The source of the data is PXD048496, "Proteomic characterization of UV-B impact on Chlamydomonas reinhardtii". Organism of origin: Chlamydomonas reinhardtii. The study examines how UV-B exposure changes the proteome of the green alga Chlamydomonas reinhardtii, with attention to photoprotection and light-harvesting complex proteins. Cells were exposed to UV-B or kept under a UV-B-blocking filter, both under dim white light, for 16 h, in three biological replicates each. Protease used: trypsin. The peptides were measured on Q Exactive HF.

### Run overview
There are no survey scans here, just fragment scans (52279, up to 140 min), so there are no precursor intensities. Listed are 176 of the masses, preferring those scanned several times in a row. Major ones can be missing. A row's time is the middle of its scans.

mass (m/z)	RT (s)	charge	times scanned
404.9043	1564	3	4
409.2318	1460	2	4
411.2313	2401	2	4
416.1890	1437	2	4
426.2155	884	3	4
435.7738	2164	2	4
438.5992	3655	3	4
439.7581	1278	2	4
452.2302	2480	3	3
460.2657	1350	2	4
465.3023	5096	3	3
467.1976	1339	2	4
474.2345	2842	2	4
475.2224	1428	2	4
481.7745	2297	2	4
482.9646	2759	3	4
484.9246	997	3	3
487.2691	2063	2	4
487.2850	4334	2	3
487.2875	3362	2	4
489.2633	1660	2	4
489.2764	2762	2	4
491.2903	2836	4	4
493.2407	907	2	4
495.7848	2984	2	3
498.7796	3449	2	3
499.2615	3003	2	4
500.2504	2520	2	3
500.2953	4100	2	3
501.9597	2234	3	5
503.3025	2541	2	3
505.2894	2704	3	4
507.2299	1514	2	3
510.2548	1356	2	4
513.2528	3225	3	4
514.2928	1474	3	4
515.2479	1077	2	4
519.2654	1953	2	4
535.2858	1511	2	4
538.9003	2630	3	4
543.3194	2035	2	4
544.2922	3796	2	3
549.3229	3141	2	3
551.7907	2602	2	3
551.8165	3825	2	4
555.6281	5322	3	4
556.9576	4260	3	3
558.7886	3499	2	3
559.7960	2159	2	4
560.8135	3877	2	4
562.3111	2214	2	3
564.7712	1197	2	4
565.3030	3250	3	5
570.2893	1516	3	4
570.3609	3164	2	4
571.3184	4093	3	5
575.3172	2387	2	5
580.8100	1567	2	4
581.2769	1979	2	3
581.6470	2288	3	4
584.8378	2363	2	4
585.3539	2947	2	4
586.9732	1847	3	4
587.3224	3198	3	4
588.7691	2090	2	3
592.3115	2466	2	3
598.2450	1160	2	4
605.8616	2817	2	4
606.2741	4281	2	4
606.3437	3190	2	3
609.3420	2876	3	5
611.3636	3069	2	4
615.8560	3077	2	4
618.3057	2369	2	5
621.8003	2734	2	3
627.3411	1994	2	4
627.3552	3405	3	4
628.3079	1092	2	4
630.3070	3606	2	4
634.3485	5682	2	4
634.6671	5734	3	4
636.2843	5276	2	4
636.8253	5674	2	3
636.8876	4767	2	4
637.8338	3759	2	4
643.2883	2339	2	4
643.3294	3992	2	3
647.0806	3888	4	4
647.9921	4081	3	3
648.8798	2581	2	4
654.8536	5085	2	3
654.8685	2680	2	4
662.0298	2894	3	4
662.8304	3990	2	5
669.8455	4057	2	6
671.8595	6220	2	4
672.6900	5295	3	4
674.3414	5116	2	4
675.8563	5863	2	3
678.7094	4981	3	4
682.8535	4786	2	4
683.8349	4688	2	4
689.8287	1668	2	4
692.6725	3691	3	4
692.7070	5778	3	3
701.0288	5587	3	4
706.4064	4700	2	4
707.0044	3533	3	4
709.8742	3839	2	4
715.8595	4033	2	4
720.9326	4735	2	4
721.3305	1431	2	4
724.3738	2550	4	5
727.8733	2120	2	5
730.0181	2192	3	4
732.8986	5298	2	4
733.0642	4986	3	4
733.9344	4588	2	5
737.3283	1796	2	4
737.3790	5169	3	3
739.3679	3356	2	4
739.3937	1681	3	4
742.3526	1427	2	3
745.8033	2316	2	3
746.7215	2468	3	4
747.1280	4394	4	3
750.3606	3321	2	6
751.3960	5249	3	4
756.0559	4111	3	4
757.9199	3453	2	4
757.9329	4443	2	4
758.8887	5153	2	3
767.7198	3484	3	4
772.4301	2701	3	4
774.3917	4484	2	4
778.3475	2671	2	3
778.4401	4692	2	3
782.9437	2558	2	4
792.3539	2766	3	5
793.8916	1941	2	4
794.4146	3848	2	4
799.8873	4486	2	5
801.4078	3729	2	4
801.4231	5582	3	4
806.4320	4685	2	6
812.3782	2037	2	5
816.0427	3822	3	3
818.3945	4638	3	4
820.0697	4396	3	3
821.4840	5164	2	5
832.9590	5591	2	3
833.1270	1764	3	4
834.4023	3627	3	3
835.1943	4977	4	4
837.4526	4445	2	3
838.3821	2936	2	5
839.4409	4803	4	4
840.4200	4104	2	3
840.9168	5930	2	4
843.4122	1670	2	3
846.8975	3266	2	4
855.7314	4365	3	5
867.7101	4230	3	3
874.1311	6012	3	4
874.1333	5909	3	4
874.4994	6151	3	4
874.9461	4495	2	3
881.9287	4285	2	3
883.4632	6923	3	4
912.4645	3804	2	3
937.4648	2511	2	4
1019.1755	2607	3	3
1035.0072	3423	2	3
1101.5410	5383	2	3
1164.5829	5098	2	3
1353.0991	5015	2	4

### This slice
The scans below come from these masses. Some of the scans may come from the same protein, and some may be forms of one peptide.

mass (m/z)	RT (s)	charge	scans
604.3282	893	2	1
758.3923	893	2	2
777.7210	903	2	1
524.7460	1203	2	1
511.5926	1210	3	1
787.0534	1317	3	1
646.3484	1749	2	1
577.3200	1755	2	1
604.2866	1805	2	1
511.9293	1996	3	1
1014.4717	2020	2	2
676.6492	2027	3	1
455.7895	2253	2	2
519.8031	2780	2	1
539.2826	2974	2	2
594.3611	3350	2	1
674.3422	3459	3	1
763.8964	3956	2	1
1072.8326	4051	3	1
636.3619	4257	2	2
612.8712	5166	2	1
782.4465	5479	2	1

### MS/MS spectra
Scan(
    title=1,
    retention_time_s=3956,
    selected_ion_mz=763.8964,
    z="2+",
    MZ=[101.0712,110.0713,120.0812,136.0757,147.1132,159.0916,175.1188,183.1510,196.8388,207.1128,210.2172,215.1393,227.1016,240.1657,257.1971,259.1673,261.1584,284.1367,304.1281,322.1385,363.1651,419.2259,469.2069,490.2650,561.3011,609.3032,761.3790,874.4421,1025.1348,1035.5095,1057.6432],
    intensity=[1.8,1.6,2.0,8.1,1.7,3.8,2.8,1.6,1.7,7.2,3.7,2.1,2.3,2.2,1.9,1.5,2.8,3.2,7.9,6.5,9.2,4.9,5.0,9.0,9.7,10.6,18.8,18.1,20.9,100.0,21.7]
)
Peak assignments: 120.0812 imm F | 136.0757 imm Y | 147.1132 y1 | 261.1584 y3 | 304.1281 b3-H2O | 322.1385 b3 | 419.2259 y5 | 490.2650 y6 | 561.3011 y7 | 761.3790 y9
Plausible peptides:
1. ASYALFLEAAAGTGGK (90%)
Source protein: Serpin domain-containing protein (CHLRE_16g679550v5, A0A2K3CV60)

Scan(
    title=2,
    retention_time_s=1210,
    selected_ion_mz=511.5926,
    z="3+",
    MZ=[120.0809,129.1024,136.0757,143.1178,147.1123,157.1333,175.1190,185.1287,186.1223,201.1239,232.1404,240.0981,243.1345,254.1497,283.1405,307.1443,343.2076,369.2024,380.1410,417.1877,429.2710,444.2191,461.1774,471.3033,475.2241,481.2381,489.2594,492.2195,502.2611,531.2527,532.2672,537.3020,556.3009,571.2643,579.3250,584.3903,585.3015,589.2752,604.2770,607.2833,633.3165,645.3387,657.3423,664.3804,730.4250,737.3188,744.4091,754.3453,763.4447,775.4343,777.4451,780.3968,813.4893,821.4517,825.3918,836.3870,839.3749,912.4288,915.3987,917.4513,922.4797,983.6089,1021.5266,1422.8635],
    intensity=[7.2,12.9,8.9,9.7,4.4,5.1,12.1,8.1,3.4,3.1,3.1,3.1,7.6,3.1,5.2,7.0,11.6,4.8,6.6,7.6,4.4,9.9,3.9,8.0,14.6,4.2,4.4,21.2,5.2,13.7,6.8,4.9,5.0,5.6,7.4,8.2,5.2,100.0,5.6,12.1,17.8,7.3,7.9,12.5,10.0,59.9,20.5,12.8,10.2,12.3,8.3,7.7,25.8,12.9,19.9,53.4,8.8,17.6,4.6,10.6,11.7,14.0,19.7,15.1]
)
Peak assignments: 129.1024 y1-H2O | 147.1123 y1 | 243.1345 b2 | 307.1443 y2 | 417.1877 y3-H2O | 492.2195 y4 | 556.3009 b5 | 589.2752 y5 | 657.3423 b6
Plausible peptides:
1. IELEATSTVPGQC[Carbamidomethyl]K (99%)
Source protein: Pherophorin-C3 protein (CHLRE_06g278162v5, Q3HTK4)

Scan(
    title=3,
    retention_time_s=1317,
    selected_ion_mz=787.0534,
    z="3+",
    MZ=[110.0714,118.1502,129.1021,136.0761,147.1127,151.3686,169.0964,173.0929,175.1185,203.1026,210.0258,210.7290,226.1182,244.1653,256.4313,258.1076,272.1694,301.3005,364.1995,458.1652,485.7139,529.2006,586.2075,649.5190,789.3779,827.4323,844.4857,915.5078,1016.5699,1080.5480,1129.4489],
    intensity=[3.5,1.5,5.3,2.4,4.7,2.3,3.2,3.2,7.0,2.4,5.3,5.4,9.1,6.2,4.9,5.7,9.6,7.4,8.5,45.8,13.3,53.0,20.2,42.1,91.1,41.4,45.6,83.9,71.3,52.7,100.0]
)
Peak assignments: 110.0714 imm H | 129.1021 y1-H2O | 136.0761 imm Y | 147.1127 y1 | 169.0964 int AP | 173.0929 int TA | 203.1026 int TT | 258.1076 int EQ | 458.1652 b3 | 529.2006 b4 | 844.4857 y7 | 915.5078 y8 | 1016.5699 y9 | 1129.4489 b10
Plausible peptides:
1. [Formyl]-EYHAPTEGSELTTAQAEQLKK (40%)
Source protein: V-type proton ATPase subunit C (CHLRE_06g250250v5, A8HYU2), if the peptide is right

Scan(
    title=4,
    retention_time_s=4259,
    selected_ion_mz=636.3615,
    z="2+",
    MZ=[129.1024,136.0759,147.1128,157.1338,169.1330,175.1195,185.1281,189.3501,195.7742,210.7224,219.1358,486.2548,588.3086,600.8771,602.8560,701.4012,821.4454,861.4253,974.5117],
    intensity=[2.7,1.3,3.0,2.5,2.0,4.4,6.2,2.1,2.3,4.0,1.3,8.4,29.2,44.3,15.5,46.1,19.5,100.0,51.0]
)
Peak assignments: 157.1338 a2 | 175.1195 y1 | 185.1281 b2 | 588.3086 y6 | 701.4012 y7 | 861.4253 y8 | 974.5117 y9
Plausible peptides:
1. LALLC[Carbamidomethyl]LGEIGGR (99%)
Source protein: TATA-binding protein interacting (TIP20) domain-containing protein (CHLRE_03g177053v5, A0A2K3DXH4)

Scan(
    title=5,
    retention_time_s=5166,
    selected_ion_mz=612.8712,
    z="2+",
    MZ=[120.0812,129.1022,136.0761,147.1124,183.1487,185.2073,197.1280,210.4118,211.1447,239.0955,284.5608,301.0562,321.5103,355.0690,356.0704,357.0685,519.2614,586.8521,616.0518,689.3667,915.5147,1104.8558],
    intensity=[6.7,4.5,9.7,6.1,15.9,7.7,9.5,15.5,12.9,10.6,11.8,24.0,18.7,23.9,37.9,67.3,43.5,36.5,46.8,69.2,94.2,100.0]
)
Peak assignments: 129.1022 y1-H2O | 147.1124 y1 | 197.1280 b2 | 519.2614 y4 | 689.3667 y6 | 915.5147 y8
Plausible peptides:
1. VPLILGIWGEK (99%)
Source protein: Ribulose bisphosphate carboxylase/oxygenase activase, chloroplastic (CHLRE_17g718950v5, A0A2K3CQ57)

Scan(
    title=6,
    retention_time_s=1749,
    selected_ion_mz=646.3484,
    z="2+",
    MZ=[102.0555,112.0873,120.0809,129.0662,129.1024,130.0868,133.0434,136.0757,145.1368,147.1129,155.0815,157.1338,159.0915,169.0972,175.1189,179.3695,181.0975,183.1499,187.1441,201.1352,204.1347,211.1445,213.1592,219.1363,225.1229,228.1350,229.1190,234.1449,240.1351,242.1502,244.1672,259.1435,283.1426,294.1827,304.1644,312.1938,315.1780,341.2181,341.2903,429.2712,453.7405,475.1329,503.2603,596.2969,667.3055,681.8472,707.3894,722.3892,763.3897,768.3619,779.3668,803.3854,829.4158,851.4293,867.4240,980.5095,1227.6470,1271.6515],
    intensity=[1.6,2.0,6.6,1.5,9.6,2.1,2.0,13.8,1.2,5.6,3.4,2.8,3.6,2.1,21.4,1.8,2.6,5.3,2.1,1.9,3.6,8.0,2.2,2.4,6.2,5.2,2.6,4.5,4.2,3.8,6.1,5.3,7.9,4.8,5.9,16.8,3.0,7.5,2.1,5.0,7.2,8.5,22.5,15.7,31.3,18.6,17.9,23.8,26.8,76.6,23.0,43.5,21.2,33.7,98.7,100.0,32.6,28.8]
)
Peak assignments: 120.0809 imm F | 129.1024 y1-H2O | 130.0868 y1-NH3 | 147.1129 y1 | 181.0975 b2-H2O | 183.1499 int PI-CO | 211.1445 int PI | 213.1592 int IV | 234.1449 y2 | 294.1827 b3-H2O | 312.1938 b3 | 667.3055 y6 | 768.3619 y7 | 867.4240 y8 | 980.5095 y9
Plausible peptides:
1. TPIIVTGNDFSK (99%)
Source protein: Ribulose bisphosphate carboxylase/oxygenase activase, chloroplastic (CHLRE_17g718950v5, A0A2K3CQ57)

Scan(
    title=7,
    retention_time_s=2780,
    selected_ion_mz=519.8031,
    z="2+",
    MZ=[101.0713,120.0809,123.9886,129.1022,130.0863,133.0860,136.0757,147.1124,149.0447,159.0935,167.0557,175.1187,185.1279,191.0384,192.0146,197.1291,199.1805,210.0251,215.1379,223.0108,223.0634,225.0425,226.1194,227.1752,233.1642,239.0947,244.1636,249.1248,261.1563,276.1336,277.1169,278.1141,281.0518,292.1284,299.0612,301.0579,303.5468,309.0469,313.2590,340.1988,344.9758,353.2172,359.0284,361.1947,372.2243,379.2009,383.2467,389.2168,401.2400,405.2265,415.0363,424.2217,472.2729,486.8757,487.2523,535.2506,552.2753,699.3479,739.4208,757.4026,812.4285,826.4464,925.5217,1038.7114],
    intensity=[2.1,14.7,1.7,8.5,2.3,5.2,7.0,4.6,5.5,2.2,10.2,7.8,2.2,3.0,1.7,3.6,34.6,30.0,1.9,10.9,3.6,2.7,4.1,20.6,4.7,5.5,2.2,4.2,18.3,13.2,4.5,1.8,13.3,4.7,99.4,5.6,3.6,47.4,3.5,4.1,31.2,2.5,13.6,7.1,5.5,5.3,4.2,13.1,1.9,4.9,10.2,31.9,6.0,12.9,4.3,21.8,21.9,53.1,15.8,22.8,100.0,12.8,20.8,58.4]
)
Peak assignments: 101.0713 imm Q | 120.0809 imm F | 129.1022 y1-H2O | 130.0863 y1-NH3 | 136.0757 imm Y | 147.1124 y1 | 199.1805 a2 | 227.1752 b2 | 261.1563 y2 | 389.2168 int LFQ | 424.2217 y3 | 535.2506 y4-NH3 | 552.2753 y4 | 699.3479 y5 | 812.4285 y6 | 925.5217 y7
Plausible peptides:
1. ILLFQYNK (99%)
Source protein: DNA-directed RNA polymerase subunit (rpoC1, A0A218N8D6)

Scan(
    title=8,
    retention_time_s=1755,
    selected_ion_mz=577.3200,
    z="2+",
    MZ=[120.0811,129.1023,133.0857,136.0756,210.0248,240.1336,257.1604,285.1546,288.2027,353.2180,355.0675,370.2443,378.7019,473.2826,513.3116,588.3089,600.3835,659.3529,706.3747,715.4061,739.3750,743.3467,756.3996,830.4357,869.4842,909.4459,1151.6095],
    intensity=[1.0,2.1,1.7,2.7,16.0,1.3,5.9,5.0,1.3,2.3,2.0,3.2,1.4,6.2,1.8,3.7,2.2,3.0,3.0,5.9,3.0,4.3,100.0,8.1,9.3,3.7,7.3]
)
Peak assignments: 257.1604 a4 | 285.1546 b4 | 378.7019 y7^2+ | 473.2826 y4 | 588.3089 y5 | 659.3529 y6 | 739.3750 y7-NH3 | 756.3996 y7 | 869.4842 y8
Plausible peptides:
1. GGGLLPADIQGR (90%)
Source protein: TATA-binding protein interacting (TIP20) domain-containing protein (CHLRE_03g177053v5, A0A2K3DXH4)

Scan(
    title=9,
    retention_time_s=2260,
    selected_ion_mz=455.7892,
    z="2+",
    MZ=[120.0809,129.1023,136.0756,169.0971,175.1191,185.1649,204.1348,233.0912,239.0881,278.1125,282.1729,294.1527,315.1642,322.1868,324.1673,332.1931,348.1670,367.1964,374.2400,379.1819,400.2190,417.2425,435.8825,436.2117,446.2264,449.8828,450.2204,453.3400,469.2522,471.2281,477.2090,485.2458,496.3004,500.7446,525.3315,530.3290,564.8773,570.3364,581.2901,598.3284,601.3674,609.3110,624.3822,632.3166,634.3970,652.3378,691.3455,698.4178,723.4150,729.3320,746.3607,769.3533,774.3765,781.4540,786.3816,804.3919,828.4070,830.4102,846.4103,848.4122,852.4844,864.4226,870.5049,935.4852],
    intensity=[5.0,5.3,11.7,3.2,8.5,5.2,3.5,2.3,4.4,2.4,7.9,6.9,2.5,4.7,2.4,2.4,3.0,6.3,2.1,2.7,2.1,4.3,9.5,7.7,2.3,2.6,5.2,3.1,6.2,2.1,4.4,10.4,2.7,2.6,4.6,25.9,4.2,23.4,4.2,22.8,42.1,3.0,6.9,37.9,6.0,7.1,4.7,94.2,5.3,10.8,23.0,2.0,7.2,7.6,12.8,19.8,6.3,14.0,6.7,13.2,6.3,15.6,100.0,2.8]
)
Peak assignments: 175.1191 y1 | 185.1649 a2 | 400.2190 y3-NH3 | 417.2425 y3 | 530.3290 y4 | 601.3674 y5 | 698.4178 y6
Plausible peptides:
1. VLPALLER (98%)
Source protein: TATA-binding protein interacting (TIP20) domain-containing protein (CHLRE_03g177053v5, A0A2K3DXH4)
Looks chimeric with: GRVDGLIADVYGK (3+), giving 204.1348 y2 | 367.1964 y3 | 485.2458 b5 | 581.2901 y5 | 598.3284 b6

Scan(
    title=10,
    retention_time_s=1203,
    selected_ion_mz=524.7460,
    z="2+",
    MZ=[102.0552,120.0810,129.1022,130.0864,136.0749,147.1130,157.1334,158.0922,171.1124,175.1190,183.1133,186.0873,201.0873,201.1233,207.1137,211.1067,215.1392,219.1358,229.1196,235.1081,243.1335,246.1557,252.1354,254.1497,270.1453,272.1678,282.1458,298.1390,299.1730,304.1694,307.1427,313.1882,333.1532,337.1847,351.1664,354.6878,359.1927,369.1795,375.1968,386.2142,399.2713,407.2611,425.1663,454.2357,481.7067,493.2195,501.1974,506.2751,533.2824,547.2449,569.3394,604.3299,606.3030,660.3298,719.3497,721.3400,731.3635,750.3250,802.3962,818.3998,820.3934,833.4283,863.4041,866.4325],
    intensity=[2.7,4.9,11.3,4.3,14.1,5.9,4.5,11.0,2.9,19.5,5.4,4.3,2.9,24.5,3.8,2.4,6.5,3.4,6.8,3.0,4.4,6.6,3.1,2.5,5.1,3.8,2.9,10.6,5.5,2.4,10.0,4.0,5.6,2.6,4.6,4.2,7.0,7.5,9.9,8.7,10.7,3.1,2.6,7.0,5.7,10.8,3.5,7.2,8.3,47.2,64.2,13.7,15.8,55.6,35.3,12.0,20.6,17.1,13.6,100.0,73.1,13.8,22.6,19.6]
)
Peak assignments: 102.0552 imm E | 129.1022 y1-H2O | 130.0864 y1-NH3 | 147.1130 y1 | 158.0922 a2 | 186.0873 b2 | 282.1458 b3-NH3 | 299.1730 b3 | 307.1427 y2 | 493.2195 y3 | 750.3250 y5 | 863.4041 y6
Plausible peptides:
1. NALEQWC[Carbamidomethyl]K (90%)
Source protein: V-type proton ATPase subunit C (CHLRE_06g250250v5, A8HYU2)
Looks chimeric with: DLSALGDEAR (2+), giving 175.1190 y1 | 229.1196 b2 | 246.1557 y2 | 375.1968 y3 | 547.2449 y5 | 660.3298 y6 | 731.3635 y7 | 818.3998 y8

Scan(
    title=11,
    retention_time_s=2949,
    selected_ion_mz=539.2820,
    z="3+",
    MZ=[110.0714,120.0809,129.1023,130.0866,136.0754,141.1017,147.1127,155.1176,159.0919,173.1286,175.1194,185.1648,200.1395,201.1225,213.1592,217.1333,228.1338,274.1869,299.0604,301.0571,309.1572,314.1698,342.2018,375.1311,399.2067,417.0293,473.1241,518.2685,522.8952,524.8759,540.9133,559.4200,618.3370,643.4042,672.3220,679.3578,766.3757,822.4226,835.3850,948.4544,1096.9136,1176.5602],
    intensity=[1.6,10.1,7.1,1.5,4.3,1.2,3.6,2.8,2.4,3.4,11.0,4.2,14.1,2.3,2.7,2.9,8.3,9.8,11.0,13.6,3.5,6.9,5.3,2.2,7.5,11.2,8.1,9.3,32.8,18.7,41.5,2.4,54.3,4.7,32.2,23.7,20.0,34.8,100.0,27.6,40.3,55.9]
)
Peak assignments: 110.0714 imm H | 136.0754 imm Y | 175.1194 y1 | 200.1395 a2 | 228.1338 b2 | 399.2067 y3 | 672.3220 y5 | 835.3850 y6 | 948.4544 y7 | 1176.5602 y9
Plausible peptides:
1. NLIVNNIYC[Carbamidomethyl]LSHR (99%)
Source protein: DNA-directed RNA polymerase subunit (rpoC1, A0A218N8D6)

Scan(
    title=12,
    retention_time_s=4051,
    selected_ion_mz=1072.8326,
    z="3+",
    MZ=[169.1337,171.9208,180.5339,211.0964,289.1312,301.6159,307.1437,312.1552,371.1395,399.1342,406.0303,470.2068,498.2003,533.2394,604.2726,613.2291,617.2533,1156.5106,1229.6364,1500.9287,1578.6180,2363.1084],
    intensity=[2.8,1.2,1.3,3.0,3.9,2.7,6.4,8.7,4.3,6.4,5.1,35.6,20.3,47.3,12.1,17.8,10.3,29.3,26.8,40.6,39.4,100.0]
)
Peak assignments: 289.1312 y2-H2O | 307.1437 y2 | 312.1552 int PVD | 371.1395 a4 | 399.1342 b4 | 470.2068 a5 | 498.2003 b5 | 533.2394 y4 | 604.2726 y5 | 613.2291 b6 | 617.2533 int PAC[Carbamidomethyl]C[Carbamidomethyl]K | 2363.1084 y20
Plausible peptides:
1. C[Pyro-carbamidomethyl]TGPVDLQPAC[Carbamidomethyl]C[Carbamidomethyl]KPNLSKLEFDVAPEC[Carbamidomethyl]K (35%)
Source protein: Pherophorin-C3 protein (CHLRE_06g278162v5, Q3HTK4), if the peptide is right

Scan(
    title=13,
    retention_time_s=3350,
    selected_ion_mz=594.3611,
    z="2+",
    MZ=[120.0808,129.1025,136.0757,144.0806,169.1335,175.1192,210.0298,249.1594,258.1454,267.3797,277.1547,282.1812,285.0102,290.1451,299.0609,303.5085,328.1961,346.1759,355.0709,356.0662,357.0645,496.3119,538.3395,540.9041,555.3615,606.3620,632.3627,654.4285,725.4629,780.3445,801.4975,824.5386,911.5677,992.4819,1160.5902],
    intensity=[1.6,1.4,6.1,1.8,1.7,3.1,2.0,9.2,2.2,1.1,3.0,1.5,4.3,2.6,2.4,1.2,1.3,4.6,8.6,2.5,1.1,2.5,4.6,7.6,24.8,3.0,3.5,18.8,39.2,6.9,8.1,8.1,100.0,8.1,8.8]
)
Peak assignments: 136.0757 imm Y | 175.1192 y1 | 249.1594 a2 | 258.1454 int SVA | 277.1547 b2 | 282.1812 int PLA | 328.1961 y3-NH3 | 346.1759 b3-H2O | 538.3395 y5-NH3 | 555.3615 y5 | 654.4285 y6 | 725.4629 y7 | 824.5386 y8 | 911.5677 y9
Plausible peptides:
1. YLSVAVPLAVR (99%)
Source protein: TATA-binding protein interacting (TIP20) domain-containing protein (CHLRE_03g177053v5, A0A2K3DXH4)

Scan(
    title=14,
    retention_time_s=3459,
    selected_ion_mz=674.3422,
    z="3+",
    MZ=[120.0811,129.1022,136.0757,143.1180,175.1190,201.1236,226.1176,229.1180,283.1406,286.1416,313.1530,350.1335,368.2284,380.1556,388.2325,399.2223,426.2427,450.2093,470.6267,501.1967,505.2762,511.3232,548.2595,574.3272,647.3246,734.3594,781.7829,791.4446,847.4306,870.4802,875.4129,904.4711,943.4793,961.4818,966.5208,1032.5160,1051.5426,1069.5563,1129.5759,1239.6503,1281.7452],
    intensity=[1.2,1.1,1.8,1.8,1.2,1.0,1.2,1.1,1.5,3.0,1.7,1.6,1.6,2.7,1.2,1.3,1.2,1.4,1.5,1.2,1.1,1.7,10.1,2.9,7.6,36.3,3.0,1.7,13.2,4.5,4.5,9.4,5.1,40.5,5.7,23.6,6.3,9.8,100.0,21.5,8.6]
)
Peak assignments: 136.0757 imm Y | 143.1180 a2 | 175.1190 y1 | 201.1236 int LS | 226.1176 int PAG | 229.1180 int LD | 283.1406 int PAGG | 286.1416 b3 | 388.2325 y3 | 548.2595 y4 | 647.3246 y5 | 734.3594 y6 | 847.4306 y7 | 904.4711 y8 | 943.4793 y9-H2O | 961.4818 y9 | 1032.5160 y10 | 1129.5759 y11
Plausible peptides:
1. GLDYSAATLPAGGLSVC[Carbamidomethyl]VNR (99%)
Source protein: Pherophorin-C3 protein (CHLRE_06g278162v5, Q3HTK4)

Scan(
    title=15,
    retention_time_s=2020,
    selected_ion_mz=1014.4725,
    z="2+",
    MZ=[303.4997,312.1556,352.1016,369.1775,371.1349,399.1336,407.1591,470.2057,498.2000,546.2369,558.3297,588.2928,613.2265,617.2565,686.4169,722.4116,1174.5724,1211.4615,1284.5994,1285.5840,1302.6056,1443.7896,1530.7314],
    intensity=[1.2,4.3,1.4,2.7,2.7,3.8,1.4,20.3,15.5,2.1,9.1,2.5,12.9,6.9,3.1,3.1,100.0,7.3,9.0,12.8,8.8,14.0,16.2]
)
Peak assignments: 312.1556 int PVD | 369.1775 int GPVD | 371.1349 a4 | 399.1336 b4 | 470.2057 a5 | 498.2000 b5 | 558.3297 y5 | 613.2265 b6 | 686.4169 y6 | 1174.5724 y10 | 1284.5994 y11-H2O | 1285.5840 y11-NH3 | 1302.6056 y11 | 1530.7314 y13
Plausible peptides:
1. C[Pyro-carbamidomethyl]TGPVDLQPAC[Carbamidomethyl]C[Carbamidomethyl]KPNLSK (35%)
Source protein: Pherophorin-C3 protein (CHLRE_06g278162v5, Q3HTK4), if the peptide is right

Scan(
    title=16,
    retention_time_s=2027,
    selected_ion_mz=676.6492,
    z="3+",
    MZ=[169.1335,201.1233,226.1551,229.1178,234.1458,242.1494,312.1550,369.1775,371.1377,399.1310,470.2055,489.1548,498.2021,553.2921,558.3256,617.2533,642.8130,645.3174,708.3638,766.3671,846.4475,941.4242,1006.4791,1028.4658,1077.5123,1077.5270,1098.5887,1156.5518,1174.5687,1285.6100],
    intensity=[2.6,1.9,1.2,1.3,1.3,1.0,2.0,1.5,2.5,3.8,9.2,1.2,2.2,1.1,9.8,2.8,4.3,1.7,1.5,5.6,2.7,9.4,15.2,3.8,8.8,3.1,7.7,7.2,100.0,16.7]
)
Peak assignments: 201.1233 int LS | 226.1551 int KP | 229.1178 int DL | 234.1458 y2 | 242.1494 int LQ | 312.1550 int PVD | 369.1775 int GPVD | 371.1377 a4 | 399.1310 b4 | 470.2055 a5 | 489.1548 int PAC[Carbamidomethyl]C[Carbamidomethyl] | 498.2021 b5 | 558.3256 y5 | 617.2533 int PAC[Carbamidomethyl]C[Carbamidomethyl]K | 642.8130 y11-H2O^2+ | 708.3638 y12^2+ | 846.4475 y7 | 941.4242 b17^2+ | 1006.4791 y8 | 1077.5123 y9 | 1156.5518 y10-H2O | 1174.5687 y10 | 1285.6100 y11-NH3
Plausible peptides:
1. C[Pyro-carbamidomethyl]TGPVDLQPAC[Carbamidomethyl]C[Carbamidomethyl]KPNLSK (70%)
Source protein: Pherophorin-C3 protein (CHLRE_06g278162v5, Q3HTK4), if the peptide is right

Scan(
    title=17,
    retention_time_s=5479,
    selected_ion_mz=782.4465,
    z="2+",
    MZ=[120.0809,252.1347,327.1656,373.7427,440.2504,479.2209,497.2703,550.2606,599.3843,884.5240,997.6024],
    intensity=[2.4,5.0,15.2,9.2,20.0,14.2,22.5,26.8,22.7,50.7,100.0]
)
Peak assignments: 479.2209 b5-NH3 | 550.2606 b6-NH3 | 599.3843 y5 | 884.5240 y8 | 997.6024 y9
Plausible peptides:
1. QPAAQAIDGLPTLLR (60%)
Source protein: Uncharacterized protein (CHLRE_03g189500v5, A8IRT8), if the peptide is right

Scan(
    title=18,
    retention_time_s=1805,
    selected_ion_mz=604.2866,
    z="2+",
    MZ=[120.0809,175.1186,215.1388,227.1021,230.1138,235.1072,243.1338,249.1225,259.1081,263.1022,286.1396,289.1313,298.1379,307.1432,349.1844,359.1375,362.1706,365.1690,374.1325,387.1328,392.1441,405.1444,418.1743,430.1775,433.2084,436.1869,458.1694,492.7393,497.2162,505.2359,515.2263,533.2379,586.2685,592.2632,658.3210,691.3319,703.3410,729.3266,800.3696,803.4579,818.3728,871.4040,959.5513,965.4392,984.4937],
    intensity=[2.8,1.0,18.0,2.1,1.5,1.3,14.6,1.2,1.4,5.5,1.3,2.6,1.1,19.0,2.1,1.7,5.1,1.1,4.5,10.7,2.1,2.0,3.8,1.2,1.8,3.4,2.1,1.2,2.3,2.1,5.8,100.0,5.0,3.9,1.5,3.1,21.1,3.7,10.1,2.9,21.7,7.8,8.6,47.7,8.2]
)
Peak assignments: 120.0809 imm F | 215.1388 a2 | 227.1021 int PE | 235.1072 int FD-CO | 243.1338 b2 | 263.1022 int FD | 286.1396 int DVA | 289.1313 y2-H2O | 298.1379 int APE | 307.1432 y2 | 362.1706 int FDV | 374.1325 int EFD-H2O | 387.1328 int PEC[Carbamidomethyl] | 392.1441 int EFD | 418.1743 y3-H2O | 433.2084 int FDVA | 436.1869 y3 | 458.1694 int APEC[Carbamidomethyl] | 505.2359 b4 | 515.2263 y4-H2O | 533.2379 y4 | 586.2685 y5-H2O | 703.3410 y6 | 800.3696 y7-H2O | 818.3728 y7 | 965.4392 y8
Plausible peptides:
1. LEFDVAPEC[Carbamidomethyl]K (99%)
Source protein: Pherophorin-C3 protein (CHLRE_06g278162v5, Q3HTK4)

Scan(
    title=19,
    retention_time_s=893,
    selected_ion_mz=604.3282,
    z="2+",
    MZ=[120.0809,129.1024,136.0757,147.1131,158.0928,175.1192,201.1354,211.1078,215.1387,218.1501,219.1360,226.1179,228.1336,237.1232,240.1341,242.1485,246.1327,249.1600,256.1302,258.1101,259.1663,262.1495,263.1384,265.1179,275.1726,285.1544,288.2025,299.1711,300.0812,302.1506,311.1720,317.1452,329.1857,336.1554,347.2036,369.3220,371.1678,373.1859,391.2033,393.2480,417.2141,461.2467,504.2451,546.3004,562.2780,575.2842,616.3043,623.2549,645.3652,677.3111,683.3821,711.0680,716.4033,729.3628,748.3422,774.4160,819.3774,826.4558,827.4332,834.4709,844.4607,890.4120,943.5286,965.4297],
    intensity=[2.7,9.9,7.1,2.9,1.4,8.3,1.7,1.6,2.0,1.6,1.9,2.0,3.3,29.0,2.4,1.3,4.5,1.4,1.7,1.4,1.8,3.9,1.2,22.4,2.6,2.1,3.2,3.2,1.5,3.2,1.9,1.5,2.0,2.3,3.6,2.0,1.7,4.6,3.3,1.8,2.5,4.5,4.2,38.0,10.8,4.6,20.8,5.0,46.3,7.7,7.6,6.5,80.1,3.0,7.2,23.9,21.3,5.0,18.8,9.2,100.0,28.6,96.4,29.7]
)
Peak assignments: 136.0757 imm Y | 158.0928 y1-NH3 | 175.1192 y1 | 228.1336 int VQ | 237.1232 a2 | 262.1495 y2 | 263.1384 int YV | 265.1179 b2 | 285.1544 int VGQ | 299.1711 int VQA | 546.3004 y5 | 645.3652 y6 | 716.4033 y7 | 826.4558 y8-H2O | 827.4332 y8-NH3 | 844.4607 y8 | 943.5286 y9
Plausible peptides:
1. TYVQAVGQVSR (90%)
Source protein: TATA-binding protein interacting (TIP20) domain-containing protein (CHLRE_03g177053v5, A0A2K3DXH4)

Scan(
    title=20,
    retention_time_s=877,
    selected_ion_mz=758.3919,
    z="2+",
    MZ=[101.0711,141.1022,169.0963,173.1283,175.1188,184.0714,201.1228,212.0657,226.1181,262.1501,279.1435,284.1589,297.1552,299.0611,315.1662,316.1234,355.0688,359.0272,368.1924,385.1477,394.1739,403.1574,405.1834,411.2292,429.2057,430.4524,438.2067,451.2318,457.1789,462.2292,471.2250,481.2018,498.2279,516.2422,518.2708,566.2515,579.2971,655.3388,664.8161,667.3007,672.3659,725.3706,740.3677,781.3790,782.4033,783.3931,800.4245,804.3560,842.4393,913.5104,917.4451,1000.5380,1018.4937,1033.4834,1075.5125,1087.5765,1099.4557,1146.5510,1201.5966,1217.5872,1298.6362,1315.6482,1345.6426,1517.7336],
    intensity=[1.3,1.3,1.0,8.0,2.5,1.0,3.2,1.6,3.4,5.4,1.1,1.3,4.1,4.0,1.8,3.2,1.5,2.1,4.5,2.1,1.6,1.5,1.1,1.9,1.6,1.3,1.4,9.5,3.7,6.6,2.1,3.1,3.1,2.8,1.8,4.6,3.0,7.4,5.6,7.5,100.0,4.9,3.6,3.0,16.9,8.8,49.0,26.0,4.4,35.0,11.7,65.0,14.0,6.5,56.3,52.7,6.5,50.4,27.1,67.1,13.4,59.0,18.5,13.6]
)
Peak assignments: 101.0711 imm Q | 173.1283 a2 | 175.1188 y1 | 201.1228 b2 | 226.1181 int QP | 262.1501 y2 | 297.1552 b3-H2O | 315.1662 b3 | 316.1234 int NNS | 403.1574 int NNSS | 429.2057 b4 | 462.2292 y4 | 498.2279 b5-H2O | 516.2422 b5 | 655.3388 y6-NH3 | 672.3659 y6 | 782.4033 y7-H2O | 783.3931 y7-NH3 | 800.4245 y7 | 913.5104 y8 | 1000.5380 y9 | 1087.5765 y10 | 1298.6362 y12-NH3 | 1315.6482 y12
Plausible peptides:
1. TVNNSSIQPIAESR (99%)
Source protein: DNA-directed RNA polymerase subunit (rpoC1, A0A218N8D6)
Looks chimeric with: APQAAGTIHTDFER (2+), giving 169.0963 b2 | 368.1924 b4 | 451.2318 y3 | 566.2515 y4 | 667.3007 y5 | 804.3560 y6 | 917.4451 y7 | 1018.4937 y8 | 1075.5125 y9 | 1146.5510 y10 | 1217.5872 y11 | 1345.6426 y12

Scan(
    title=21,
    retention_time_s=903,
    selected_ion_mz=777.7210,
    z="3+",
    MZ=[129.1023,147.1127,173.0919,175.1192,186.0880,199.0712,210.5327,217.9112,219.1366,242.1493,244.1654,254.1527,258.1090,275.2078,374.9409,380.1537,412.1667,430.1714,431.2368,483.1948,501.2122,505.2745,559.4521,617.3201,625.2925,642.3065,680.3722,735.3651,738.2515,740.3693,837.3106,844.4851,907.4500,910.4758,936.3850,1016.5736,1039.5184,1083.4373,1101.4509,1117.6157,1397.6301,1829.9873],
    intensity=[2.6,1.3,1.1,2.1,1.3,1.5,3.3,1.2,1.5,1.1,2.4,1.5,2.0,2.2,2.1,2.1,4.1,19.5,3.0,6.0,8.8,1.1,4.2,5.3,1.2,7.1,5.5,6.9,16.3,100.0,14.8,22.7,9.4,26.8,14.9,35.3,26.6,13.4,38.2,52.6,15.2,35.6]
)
Peak assignments: 129.1023 y1-H2O | 147.1127 y1 | 173.0919 int TA | 242.1493 int QL | 258.1090 int EQ | 275.2078 y2 | 412.1667 b3-H2O | 430.1714 b3 | 483.1948 b4-H2O | 501.2122 b4 | 680.3722 y12^2+ | 844.4851 y7 | 907.4500 y17-NH3^2+ | 1016.5736 y9 | 1083.4373 b10-H2O | 1101.4509 b10 | 1117.6157 y10
Plausible peptides:
1. EYHAPTEGSELTTAQAEQLKK (90%)
Source protein: V-type proton ATPase subunit C (CHLRE_06g250250v5, A8HYU2)

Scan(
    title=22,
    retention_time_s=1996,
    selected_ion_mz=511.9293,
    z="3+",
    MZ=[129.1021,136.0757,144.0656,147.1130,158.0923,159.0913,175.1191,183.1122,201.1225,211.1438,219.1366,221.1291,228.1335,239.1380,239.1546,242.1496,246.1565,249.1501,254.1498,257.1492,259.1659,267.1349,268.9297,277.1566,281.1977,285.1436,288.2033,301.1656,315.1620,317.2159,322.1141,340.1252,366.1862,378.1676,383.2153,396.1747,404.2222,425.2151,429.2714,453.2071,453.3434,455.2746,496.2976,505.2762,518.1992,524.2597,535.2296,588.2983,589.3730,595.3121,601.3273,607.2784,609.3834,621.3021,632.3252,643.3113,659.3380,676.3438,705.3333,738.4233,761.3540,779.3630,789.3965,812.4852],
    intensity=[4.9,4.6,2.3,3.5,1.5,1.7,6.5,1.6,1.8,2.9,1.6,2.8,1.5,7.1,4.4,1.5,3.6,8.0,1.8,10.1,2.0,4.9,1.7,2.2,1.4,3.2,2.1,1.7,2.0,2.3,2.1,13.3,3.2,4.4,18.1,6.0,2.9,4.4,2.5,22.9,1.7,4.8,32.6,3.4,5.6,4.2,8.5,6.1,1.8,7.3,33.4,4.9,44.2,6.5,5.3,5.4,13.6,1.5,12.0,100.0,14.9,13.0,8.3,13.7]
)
Peak assignments: 129.1021 y1-H2O | 136.0757 imm Y | 147.1130 y1 | 277.1566 b2 | 518.1992 y4-NH3 | 535.2296 y4 | 588.2983 b5 | 659.3380 b6 | 705.3333 y6
Plausible peptides:
1. LYVDPAVAAVC[Carbamidomethyl]NNK (90%)
Source protein: Pherophorin-C3 protein (CHLRE_06g278162v5, Q3HTK4)

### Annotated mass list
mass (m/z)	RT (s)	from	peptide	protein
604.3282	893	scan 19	TYVQAVGQVSR	TATA-binding protein interacting (TIP20) domain-containing protein (A0A2K3DXH4)
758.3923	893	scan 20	TVNNSSIQPIAESR	rpoC1
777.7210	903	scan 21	EYHAPTEGSELTTAQAEQLKK	V-type proton ATPase subunit C (A8HYU2)
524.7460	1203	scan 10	NALEQWC[Carbamidomethyl]K	V-type proton ATPase subunit C (A8HYU2)
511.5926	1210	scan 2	IELEATSTVPGQC[Carbamidomethyl]K	Pherophorin-C3 protein (Q3HTK4)
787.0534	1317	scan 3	[Formyl]-EYHAPTEGSELTTAQAEQLKK (only a guess)	V-type proton ATPase subunit C (A8HYU2), if the peptide is right
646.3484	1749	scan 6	TPIIVTGNDFSK	Ribulose bisphosphate carboxylase/oxygenase activase, chloroplastic (A0A2K3CQ57)
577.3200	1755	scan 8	GGGLLPADIQGR	TATA-binding protein interacting (TIP20) domain-containing protein (A0A2K3DXH4)
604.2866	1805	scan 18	LEFDVAPEC[Carbamidomethyl]K	Pherophorin-C3 protein (Q3HTK4)
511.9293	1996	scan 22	LYVDPAVAAVC[Carbamidomethyl]NNK	Pherophorin-C3 protein (Q3HTK4)
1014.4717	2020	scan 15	C[Pyro-carbamidomethyl]TGPVDLQPAC[Carbamidomethyl]C[Carbamidomethyl]KPNLSK (only a guess)	Pherophorin-C3 protein (Q3HTK4), if the peptide is right
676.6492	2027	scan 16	C[Pyro-carbamidomethyl]TGPVDLQPAC[Carbamidomethyl]C[Carbamidomethyl]KPNLSK (uncertain)	Pherophorin-C3 protein (Q3HTK4), if the peptide is right
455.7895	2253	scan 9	VLPALLER	TATA-binding protein interacting (TIP20) domain-containing protein (A0A2K3DXH4)
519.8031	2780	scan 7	ILLFQYNK	rpoC1
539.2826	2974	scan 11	NLIVNNIYC[Carbamidomethyl]LSHR	rpoC1
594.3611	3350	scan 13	YLSVAVPLAVR	TATA-binding protein interacting (TIP20) domain-containing protein (A0A2K3DXH4)
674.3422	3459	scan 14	GLDYSAATLPAGGLSVC[Carbamidomethyl]VNR	Pherophorin-C3 protein (Q3HTK4)
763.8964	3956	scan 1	ASYALFLEAAAGTGGK	Serpin domain-containing protein (A0A2K3CV60)
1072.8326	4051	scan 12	C[Pyro-carbamidomethyl]TGPVDLQPAC[Carbamidomethyl]C[Carbamidomethyl]KPNLSKLEFDVAPEC[Carbamidomethyl]K (only a guess)	Pherophorin-C3 protein (Q3HTK4), if the peptide is right
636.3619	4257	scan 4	LALLC[Carbamidomethyl]LGEIGGR	TATA-binding protein interacting (TIP20) domain-containing protein (A0A2K3DXH4)
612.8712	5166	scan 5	VPLILGIWGEK	Ribulose bisphosphate carboxylase/oxygenase activase, chloroplastic (A0A2K3CQ57)
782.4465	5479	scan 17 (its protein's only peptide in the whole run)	QPAAQAIDGLPTLLR (uncertain)	Uncharacterized protein (A8IRT8), if the peptide is right (rests on one peptide)

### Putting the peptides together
- Scans 2, 14, 18 and 22: 4 peptides of Pherophorin-C3 protein (CHLRE_06g278162v5, Q3HTK4). These scans cover residues 101-110, 145-164, 317-330 and 341-354 of its 443 residues. Scans 12, 15 and 16 may belong here too.
- Scans 4, 8, 9, 13 and 19: 5 peptides of TATA-binding protein interacting (TIP20) domain-containing protein (CHLRE_03g177053v5, A0A2K3DXH4). These scans cover residues 182-193, 254-264, 273-283, 934-945 and 1075-1082 of its 1343 residues.
- Scans 5 and 6: 2 peptides of Ribulose bisphosphate carboxylase/oxygenase activase, chloroplastic (CHLRE_17g718950v5, A0A2K3CQ57). These scans cover residues 136-146 and 258-269 of its 474 residues.
- Scans 7, 11 and 20: 3 peptides of DNA-directed RNA polymerase subunit (rpoC1, A0A218N8D6). These scans cover residues 298-311, 1206-1218 and 1309-1316 of its 1932 residues.
- Scans 10 and 21: 2 peptides of V-type proton ATPase subunit C (CHLRE_06g250250v5, A8HYU2). These scans cover residues 245-265 and 272-279 of its 373 residues. Scan 3 may belong here too.